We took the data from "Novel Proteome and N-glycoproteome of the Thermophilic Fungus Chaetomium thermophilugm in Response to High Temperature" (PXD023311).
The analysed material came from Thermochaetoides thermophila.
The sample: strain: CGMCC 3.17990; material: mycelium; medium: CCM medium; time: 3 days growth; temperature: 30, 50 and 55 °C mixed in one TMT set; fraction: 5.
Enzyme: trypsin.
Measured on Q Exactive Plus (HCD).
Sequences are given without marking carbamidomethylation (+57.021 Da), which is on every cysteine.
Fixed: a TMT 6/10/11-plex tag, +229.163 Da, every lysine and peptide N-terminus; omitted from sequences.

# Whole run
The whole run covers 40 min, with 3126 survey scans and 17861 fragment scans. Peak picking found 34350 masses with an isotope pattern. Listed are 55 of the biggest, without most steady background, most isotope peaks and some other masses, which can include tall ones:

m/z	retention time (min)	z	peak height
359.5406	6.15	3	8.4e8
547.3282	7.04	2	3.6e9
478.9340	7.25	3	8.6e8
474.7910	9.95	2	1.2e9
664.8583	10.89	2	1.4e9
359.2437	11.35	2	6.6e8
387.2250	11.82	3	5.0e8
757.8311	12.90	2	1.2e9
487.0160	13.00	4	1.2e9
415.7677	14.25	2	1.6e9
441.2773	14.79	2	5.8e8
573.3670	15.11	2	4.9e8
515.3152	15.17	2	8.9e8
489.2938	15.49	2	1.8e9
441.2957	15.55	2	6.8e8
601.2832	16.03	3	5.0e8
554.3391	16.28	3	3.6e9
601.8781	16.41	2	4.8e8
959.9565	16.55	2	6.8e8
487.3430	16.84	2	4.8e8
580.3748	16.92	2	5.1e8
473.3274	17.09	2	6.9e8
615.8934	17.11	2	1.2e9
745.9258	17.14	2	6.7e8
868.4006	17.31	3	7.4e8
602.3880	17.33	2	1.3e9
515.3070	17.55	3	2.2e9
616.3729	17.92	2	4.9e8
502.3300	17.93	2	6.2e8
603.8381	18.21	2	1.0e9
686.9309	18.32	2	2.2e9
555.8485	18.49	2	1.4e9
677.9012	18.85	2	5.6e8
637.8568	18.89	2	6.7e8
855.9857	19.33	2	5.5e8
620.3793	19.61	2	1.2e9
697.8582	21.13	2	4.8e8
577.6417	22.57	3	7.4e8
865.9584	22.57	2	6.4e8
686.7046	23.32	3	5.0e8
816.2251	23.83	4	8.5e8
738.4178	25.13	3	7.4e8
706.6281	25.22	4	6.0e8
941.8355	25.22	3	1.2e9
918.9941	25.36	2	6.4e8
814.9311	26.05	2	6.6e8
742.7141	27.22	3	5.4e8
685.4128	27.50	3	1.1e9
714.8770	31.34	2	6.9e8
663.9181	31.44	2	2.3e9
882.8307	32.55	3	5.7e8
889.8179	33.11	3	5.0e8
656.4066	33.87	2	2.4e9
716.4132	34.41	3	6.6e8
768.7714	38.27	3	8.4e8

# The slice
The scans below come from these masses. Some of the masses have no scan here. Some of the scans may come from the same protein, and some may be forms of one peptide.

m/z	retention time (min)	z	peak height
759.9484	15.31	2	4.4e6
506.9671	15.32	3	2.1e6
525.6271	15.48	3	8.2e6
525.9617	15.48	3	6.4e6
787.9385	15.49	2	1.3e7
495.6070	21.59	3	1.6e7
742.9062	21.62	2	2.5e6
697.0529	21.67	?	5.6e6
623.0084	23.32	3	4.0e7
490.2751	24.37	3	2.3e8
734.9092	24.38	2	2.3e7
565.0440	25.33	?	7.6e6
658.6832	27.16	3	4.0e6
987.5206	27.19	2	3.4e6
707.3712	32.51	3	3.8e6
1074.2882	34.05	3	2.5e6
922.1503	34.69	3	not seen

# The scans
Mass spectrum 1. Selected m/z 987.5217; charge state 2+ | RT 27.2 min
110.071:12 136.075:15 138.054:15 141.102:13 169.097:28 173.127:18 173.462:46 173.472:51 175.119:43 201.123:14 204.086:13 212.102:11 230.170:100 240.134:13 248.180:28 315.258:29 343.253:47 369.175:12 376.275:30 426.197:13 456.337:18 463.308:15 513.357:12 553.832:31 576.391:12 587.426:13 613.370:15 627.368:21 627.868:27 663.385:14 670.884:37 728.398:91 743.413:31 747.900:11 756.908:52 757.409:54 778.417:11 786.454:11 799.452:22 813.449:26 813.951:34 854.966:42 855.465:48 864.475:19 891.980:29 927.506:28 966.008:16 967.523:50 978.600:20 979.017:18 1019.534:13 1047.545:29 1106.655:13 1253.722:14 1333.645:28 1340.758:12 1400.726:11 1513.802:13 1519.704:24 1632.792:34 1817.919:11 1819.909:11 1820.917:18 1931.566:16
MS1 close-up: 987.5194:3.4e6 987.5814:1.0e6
Peptide call: ILGEGSYSTVYLATDR
Conf.: very likely, 90%
Annotated peaks:
whole tag	230.170
b(1)	343.253
y(1)	175.119
a(1)	315.258
b(2)	456.337
imm(Y)	136.075
b(3)	513.357
b(6)	786.454

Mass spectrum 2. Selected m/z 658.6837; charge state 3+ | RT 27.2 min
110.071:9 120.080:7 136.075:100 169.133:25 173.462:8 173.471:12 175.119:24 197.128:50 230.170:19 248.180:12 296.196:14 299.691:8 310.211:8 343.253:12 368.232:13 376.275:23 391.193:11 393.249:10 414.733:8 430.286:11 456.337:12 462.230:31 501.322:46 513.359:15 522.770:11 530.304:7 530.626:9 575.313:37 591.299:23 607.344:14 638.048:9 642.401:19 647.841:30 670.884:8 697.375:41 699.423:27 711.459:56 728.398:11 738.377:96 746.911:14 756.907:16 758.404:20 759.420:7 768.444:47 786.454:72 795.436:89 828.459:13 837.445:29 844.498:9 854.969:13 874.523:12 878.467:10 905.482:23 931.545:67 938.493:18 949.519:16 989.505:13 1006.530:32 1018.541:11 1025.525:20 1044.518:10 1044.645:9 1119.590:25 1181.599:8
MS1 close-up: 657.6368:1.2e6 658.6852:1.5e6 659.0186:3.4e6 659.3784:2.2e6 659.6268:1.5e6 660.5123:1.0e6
Same neutral mass as scan 1, at another charge and at about the same time. The peaks in common include scan 1's b(1), b(2), b(3), b(6) and y(1).
Peptide call: ILGEGSYSTVYLATDR
Conf.: near certain, 99%
Annotated peaks:
imm(Y)	136.075
y(6)	738.377
b(6)	786.454
b(6)-H2O	768.444
y(5)	575.313
y(4)	462.230
y(7)	837.445
b(5)	699.423
b(9)-H2O	1119.590
y(1)	175.119
y(9)	1025.525
whole tag	230.170
b(4)	642.401
y(8)	938.493
b(7)	949.519
b(3)	513.359
b(1)	343.253
b(2)	456.337
y(3)	391.193
b(8)-H2O	1018.541

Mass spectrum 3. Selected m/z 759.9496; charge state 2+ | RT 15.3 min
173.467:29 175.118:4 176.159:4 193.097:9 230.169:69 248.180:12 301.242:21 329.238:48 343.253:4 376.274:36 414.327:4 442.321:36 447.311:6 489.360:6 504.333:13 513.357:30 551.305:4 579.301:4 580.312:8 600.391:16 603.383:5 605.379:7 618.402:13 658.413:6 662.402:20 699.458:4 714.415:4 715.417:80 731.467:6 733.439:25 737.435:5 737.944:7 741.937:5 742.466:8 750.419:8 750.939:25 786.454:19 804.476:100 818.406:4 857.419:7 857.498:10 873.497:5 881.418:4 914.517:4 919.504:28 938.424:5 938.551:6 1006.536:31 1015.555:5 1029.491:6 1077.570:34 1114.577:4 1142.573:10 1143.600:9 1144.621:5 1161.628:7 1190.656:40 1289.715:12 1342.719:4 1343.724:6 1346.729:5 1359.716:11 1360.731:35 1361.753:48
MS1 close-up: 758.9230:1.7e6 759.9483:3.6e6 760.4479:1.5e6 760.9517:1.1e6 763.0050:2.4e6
Peptide call: VLASN(+0.98)AAGTGAK
Conf.: near certain, 99%
Annotated peaks:
y(7)	804.476
b(5)	715.417
whole tag	230.169
b(1)	329.238
y(11)	1190.656
y(1)	376.274
b(2)	442.321
y(10)	1077.570
y(9)	1006.536
b(3)	513.357
y(8)	919.504
p-H2O^2+	750.939
y(6)	733.439
a(1)	301.242
y(5)	662.402
b(6)	786.454
b(4)	600.391
y(3)	504.333
b(7)	857.498
y(4)	605.379
y(2)	447.311
b(9)	1015.555
b(8)	914.517
a(2)	414.327

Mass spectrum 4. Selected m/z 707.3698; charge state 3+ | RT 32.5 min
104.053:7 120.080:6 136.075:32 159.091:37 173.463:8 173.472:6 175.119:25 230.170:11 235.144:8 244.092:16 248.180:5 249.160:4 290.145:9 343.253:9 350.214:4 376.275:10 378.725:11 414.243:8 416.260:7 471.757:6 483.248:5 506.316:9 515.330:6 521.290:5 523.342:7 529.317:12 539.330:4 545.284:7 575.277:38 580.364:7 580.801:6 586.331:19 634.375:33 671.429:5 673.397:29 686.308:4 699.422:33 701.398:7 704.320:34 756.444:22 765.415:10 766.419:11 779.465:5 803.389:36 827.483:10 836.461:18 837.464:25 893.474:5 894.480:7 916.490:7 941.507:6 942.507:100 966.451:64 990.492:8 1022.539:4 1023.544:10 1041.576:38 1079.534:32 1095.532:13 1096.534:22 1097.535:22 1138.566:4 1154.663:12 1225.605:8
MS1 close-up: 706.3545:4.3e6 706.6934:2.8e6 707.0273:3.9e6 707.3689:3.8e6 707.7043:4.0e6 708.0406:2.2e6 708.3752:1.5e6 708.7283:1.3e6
Peptide call: ALDGLGADVIYVEGVEDR
Conf.: near certain, 99%
Annotated peaks:
b(8)	942.507
y(8)	966.451
b(9)	1041.576
y(5)	575.277
y(7)	803.389
y(6)	704.320
b(5)	699.422
imm(Y)	136.075
y(9)	1079.534
y(1)	175.119
b(6)	756.444
internal GAD	244.092
b(10)	1154.663
b(3)	529.317
whole tag	230.170
b(7)	827.483
y(2)	290.145
y(10)-H2O^2+	580.801
a(5)	671.429
y(6)-H2O	686.308

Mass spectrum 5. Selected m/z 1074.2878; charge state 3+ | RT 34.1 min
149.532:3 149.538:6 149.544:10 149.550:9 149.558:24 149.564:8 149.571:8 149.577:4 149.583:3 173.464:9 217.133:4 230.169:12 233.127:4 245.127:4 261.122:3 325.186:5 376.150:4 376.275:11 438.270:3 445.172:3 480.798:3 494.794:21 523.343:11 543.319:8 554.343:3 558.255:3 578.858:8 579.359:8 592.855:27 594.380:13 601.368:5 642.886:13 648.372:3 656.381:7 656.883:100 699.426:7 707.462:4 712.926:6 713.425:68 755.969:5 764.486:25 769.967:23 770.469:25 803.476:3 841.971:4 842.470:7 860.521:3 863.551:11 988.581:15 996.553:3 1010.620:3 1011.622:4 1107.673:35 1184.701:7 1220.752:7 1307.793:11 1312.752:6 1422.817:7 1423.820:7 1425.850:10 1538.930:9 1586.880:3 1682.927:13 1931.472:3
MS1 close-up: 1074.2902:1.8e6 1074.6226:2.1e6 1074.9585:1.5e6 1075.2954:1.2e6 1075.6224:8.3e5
Peptide call: SKGEQPVQLLPYN(+0.98)SLPFVGLAFK
Conf.: near certain, 98%
Annotated peaks:
b(8)^2+	656.883
b(9)^2+	713.425
y(8)	1107.673
b(7)^2+	592.855
y(5)	764.486
b(10)^2+ isotope	770.469
b(10)^2+	769.967
b(5)^2+	494.794
b(5)	988.581
y(13)	1682.927
y(3)	594.380
whole tag	230.169
y(1)	376.275
y(6)	863.551
y(2)	523.343
y(10)	1307.793
b(9)	1425.850
b(10)	1538.930
b(6)^2+	543.319
y(13)^2+ isotope	842.470
y(11) isotope	1423.820
b(7)	1184.701
y(11)	1422.817
y(9)	1220.752
b(8)	1312.752
internal QPV	325.186
internal PF-CO	217.133
y(4)	707.462
y(13)^2+	841.971
internal PYN(+0.98)	376.150
internal PY-CO	233.127
internal PF	245.127
b(4)	860.521
internal PY	261.122
y(7)	1010.620
y(8)^2+	554.343
b(8)-NH3^2+	648.372
internal PVQL	438.270

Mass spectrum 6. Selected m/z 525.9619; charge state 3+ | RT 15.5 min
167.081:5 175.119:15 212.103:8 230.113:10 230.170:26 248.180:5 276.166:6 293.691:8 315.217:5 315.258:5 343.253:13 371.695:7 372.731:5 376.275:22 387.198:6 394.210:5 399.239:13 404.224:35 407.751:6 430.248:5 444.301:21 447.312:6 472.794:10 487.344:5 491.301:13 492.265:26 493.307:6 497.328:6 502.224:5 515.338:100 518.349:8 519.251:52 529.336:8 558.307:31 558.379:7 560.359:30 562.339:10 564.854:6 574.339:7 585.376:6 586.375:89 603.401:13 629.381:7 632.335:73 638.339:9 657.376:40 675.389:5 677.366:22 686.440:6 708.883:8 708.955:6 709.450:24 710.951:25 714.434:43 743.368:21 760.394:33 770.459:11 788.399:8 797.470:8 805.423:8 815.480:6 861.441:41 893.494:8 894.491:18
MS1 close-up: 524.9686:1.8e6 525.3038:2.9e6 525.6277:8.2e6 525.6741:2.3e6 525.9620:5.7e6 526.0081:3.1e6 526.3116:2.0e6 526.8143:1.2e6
Peptide call: ITAAQTQLDQTR isolated at M+1
Conf.: near certain, 99%
Annotated peaks:
b(3)	515.338
b(4)	586.375
y(5)	632.335
y(4)	519.251
b(5)	714.434
y(7)	861.441
y(3)	404.224
y(6)	760.394
whole tag	230.170
y(6)-NH3	743.368
b(2)	444.301
y(1)	175.119
b(1)	343.253
internal QT	230.113
b(6)-H2O	797.470
internal QT-H2O	212.103
a(4)	558.379
y(6)-H2O^2+	371.695
y(3)-NH3	387.198
a(5)	686.440
y(2)	276.166
b(3)-H2O	497.328
b(6)	815.480
a(3)	487.344
a(1)	315.258
y(4)-NH3	502.224

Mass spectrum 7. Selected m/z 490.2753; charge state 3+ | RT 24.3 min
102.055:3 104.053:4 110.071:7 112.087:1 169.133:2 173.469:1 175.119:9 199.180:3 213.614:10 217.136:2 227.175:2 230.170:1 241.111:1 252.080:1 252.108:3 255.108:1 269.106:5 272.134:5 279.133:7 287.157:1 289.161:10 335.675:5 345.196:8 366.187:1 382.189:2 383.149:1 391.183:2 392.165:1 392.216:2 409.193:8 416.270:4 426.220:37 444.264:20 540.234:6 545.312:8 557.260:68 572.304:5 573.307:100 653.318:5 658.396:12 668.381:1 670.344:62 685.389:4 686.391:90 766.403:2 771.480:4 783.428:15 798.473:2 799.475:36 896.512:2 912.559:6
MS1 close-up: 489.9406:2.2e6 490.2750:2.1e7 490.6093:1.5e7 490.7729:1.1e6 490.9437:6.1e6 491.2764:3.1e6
Peptide call: DVELLLMHNR
Conf.: near certain, 99%
Annotated peaks:
b(3)	573.307
b(4)	686.391
y(4)	557.260
y(5)	670.344
y(3)	426.220
b(5)	799.475
b(2)	444.264
y(6)	783.428
a(4)	658.396
y(3)^2+	213.614
y(2)	289.161
y(1)	175.119
a(3)	545.312
b(1)	345.196
y(3)-NH3	409.193
imm(H)	110.071
y(4)^2+	279.133
b(6)	912.559
y(4)-NH3	540.234
internal MH	269.106
y(5)^2+	335.675
y(5)-NH3	653.318
y(2)-NH3	272.134
a(2)	416.270
a(5)	771.480
imm(M)	104.053
internal LL-CO	199.180
internal HN	252.108
imm(E)	102.055
internal LMH	382.189
y(7)	896.512
internal LL	227.175
y(6)-NH3	766.403
y(6)^2+	392.216
b(4)-H2O	668.381
internal MHN	383.149
whole tag	230.170
imm(R-NH3)	112.087
internal MH-CO	241.111

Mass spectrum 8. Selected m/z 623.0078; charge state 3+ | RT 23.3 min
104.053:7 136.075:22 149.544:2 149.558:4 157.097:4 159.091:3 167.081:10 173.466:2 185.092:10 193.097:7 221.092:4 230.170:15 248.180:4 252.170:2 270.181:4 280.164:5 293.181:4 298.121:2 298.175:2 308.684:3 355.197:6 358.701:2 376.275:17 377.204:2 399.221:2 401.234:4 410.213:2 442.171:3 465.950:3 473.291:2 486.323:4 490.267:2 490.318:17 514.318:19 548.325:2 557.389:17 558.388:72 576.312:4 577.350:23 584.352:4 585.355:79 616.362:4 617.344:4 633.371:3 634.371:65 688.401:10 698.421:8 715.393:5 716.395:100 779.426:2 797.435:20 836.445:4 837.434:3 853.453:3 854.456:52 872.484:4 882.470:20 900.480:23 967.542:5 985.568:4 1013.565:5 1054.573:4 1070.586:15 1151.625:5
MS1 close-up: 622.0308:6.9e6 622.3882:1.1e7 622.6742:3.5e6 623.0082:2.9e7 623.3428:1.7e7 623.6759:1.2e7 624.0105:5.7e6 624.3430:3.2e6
Peptide call: GNLAMPSIGYGSNK
Conf.: near certain, 99%
Annotated peaks:
b(5)	716.395
b(4)	585.355
y(4)	634.371
y(6)	854.456
b(7)	900.480
y(3)	577.350
imm(Y)	136.075
y(5)	797.435
b(7)-H2O	882.470
b(3)	514.318
y(1)	376.275
y(2)	490.318
b(9)	1070.586
whole tag	230.170
a(5)	688.401
internal PS	185.092
internal PS-H2O	167.081
internal GY-CO	193.097
imm(M)	104.053
internal PSIG	355.197
y(7)	967.542
y(9)	1151.625
b(8)	1013.565
internal PSI-H2O	280.164
y(8)	1054.573
y(6)-H2O	836.445
b(2)	401.234
internal PS-CO	157.097
a(3)	486.323
internal GY	221.092
y(4)-H2O	616.362
a(7)	872.484
a(8)	985.568
y(9)^2+	576.312
y(6)-NH3	837.434
y(4)-H2O^2+	308.684
y(2)-NH3	473.291
internal PSI	298.175
y(5)^2+	399.221
y(5)-H2O	779.426

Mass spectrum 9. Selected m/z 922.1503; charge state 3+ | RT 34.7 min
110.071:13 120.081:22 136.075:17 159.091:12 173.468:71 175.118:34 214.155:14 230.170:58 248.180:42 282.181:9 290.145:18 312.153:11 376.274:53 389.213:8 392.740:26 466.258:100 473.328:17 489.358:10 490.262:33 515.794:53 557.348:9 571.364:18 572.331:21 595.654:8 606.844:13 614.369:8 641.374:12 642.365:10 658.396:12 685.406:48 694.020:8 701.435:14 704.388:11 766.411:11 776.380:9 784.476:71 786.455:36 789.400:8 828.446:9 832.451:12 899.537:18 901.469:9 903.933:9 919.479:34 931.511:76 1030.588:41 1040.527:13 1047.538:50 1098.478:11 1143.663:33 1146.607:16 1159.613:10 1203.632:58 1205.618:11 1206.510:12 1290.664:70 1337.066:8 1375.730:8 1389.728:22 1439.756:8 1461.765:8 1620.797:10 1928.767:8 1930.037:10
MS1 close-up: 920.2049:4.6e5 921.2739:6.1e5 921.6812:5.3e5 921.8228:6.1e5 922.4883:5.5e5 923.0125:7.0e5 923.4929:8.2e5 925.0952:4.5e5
Peptide call: VLDGAVM(+15.99)VLCAVSGVQSQTITVDR isolated at M+1
Conf.: very likely, 90%
Annotated peaks:
b(7)	931.511
b(6)	784.476
y(12)	1290.664
whole tag	230.170
y(11)	1203.632
y(9)	1047.538
b(5)	685.406
b(8)	1030.588
y(8)	919.479
y(1)	175.118
y(4)	490.262
b(9)	1143.663
y(13)	1389.728
y(2)	290.145
y(10)	1146.607
y(7)	832.451
y(6)	704.388
y(15)	1620.797
b(3)	557.348
y(8)-H2O	901.469
y(3)	389.213
b(4)	614.369

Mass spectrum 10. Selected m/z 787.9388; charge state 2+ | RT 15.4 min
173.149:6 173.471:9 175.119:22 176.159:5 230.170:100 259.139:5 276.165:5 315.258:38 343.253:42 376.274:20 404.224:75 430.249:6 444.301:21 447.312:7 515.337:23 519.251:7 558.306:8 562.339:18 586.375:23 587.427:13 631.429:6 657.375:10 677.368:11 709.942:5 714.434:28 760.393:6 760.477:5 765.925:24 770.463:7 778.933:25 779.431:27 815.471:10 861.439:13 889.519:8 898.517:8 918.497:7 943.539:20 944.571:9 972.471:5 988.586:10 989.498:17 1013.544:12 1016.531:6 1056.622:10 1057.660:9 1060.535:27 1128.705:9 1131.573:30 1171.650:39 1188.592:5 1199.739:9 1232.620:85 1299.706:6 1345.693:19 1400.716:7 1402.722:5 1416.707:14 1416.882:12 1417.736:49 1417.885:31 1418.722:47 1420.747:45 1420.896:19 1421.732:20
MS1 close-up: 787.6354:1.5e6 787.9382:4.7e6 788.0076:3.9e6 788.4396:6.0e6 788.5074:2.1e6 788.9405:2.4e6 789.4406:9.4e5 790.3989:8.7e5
Peptide call: ITAAQTQLDQTR
Conf.: near certain, 99%
Annotated peaks:
whole tag	230.170
y(11)	1232.620
y(3)	404.224
b(1)	343.253
b(9)	1171.650
a(1)	315.258
y(10)	1131.573
b(5)	714.434
y(9)	1060.535
p-NH3^2+	779.431
p-H2O^2+	778.933
b(4)	586.375
b(3)	515.337
y(1)	175.119
b(2)	444.301
b(7)	943.539
y(8)	989.498
y(7)	861.439
b(8)	1056.622
y(4)	519.251
y(6)	760.393
b(10)	1299.706
y(2)-NH3	259.139
y(2)	276.165
y(8)-NH3	972.471
Probable second peptide in the scan: KVEELAAK, charge 2, m/z 788.01; its peaks: y(1) 376.274, y(2) 447.312, y(4) 631.429, y(5) 760.477, y(6) 889.519, y(7) 988.586, b(5) 1057.660, b(6) 1128.705, b(7) 1199.739

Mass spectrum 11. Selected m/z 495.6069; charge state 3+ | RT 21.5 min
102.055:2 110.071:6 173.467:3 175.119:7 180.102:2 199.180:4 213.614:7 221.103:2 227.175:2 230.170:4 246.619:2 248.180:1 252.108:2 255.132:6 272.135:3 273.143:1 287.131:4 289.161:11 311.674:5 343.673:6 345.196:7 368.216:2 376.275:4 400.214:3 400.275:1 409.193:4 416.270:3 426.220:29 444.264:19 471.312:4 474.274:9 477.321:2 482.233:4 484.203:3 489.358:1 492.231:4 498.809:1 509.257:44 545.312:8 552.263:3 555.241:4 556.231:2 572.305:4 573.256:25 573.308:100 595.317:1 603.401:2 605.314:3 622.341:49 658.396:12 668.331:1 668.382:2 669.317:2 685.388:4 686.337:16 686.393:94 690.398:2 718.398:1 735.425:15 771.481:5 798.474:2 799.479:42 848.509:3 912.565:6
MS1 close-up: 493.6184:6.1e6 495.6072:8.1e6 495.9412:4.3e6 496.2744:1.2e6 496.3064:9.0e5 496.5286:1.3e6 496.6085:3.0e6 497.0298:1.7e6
Against scan 7, the neutral mass is about 15.99 Da heavier. Recurring here: scan 7's b(3), b(4), b(5), b(6), y(1), y(2), y(3) and y(3)^2+. Moved by the same mass, divided by the ion's charge: scan 7's y(4) to 573.256, y(4)^2+ to 287.131, y(5) to 686.337, y(5)^2+ to 343.673, y(6)^2+ to 400.214.
Peptide call: DVELLLM(+15.99)HNR
Conf.: near certain, 99%
Annotated peaks:
b(3)	573.308
b(4)	686.393
y(5)-CH4SO	622.341
y(4)-CH4SO	509.257
b(5)	799.479
y(3)	426.220
y(4)	573.256
b(2)	444.264
y(5)	686.337
y(6)-CH4SO	735.425
a(4)	658.396
y(2)	289.161
p-CH4SO^3+	474.274
a(3)	545.312
b(1)	345.196
y(1)	175.119
y(3)^2+	213.614
b(6)	912.565
imm(H)	110.071
y(5)^2+	343.673
y(4)-CH4SO^2+	255.132
y(5)-CH4SO^2+	311.674
a(5)	771.481
y(3)-NH3	409.193
y(4)-H2O	555.241
y(4)^2+	287.131
whole tag	230.170
internal LL-CO	199.180
a(2)	416.270
y(2)-NH3	272.135
y(7)-CH4SO	848.509
y(6)^2+	400.214
y(4)-NH3	556.231
y(5)-NH3	669.317
b(4)-H2O	668.382
internal LL	227.175
imm(E)	102.055
internal HN	252.108
y(6)-CH4SO^2+	368.216

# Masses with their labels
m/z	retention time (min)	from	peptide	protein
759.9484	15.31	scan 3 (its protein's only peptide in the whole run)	VLASN(+0.98)AAGTGAK	Uncharacterized protein (G0S070) (rests on one peptide)
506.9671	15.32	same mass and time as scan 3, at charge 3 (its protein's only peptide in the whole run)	VLASN(+0.98)AAGTGAK	Uncharacterized protein (G0S070) (rests on one peptide)
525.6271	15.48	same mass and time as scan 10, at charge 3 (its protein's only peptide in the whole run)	ITAAQTQLDQTR	Endoplasmic reticulum junction formation protein lunapark (G0S0U8) (rests on one peptide)
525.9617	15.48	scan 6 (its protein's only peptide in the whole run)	ITAAQTQLDQTR isolated at M+1	Endoplasmic reticulum junction formation protein lunapark (G0S0U8) (rests on one peptide)
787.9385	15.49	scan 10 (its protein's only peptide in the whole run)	ITAAQTQLDQTR	Endoplasmic reticulum junction formation protein lunapark (G0S0U8) (rests on one peptide)
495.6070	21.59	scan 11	DVELLLM(+15.99)HNR	60S ribosomal protein L32-like protein (G0S6V4)
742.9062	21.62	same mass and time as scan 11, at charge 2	DVELLLM(+15.99)HNR	60S ribosomal protein L32-like protein (G0S6V4)
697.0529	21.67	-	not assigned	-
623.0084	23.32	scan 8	GNLAMPSIGYGSNK	60S ribosomal protein L32-like protein (G0S6V4)
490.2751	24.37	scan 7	DVELLLMHNR	60S ribosomal protein L32-like protein (G0S6V4)
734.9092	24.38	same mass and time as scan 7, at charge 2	DVELLLMHNR	60S ribosomal protein L32-like protein (G0S6V4)
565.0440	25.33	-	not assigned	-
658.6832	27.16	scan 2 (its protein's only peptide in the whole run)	ILGEGSYSTVYLATDR	non-specific serine/threonine protein kinase (G0RYN4) (rests on one peptide)
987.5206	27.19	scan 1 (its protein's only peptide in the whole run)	ILGEGSYSTVYLATDR	non-specific serine/threonine protein kinase (G0RYN4) (rests on one peptide)
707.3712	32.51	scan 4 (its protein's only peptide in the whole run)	ALDGLGADVIYVEGVEDR	Threonylcarbamoyl-AMP synthase (G0SCG4) (rests on one peptide)
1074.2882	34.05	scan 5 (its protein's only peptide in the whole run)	SKGEQPVQLLPYN(+0.98)SLPFVGLAFK	MEF1 (rests on one peptide)
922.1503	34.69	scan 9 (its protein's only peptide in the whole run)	VLDGAVM(+15.99)VLCAVSGVQSQTITVDR isolated at M+1	MEF1 (rests on one peptide)

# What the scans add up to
- Scans 5 and 9: 2 peptides of Elongation factor G, mitochondrial (MEF1, G0SBX5, Chaetomium thermophilum). These scans cover residues 692-715 and 887-909 of its 1292 residues.
- Scans 7, 8 and 11: 2 peptides of 60S ribosomal protein L32-like protein (CTHT_0027000, G0S6V4, Chaetomium thermophilum). These scans cover residues 49-62 and 82-91 of its 131 residues.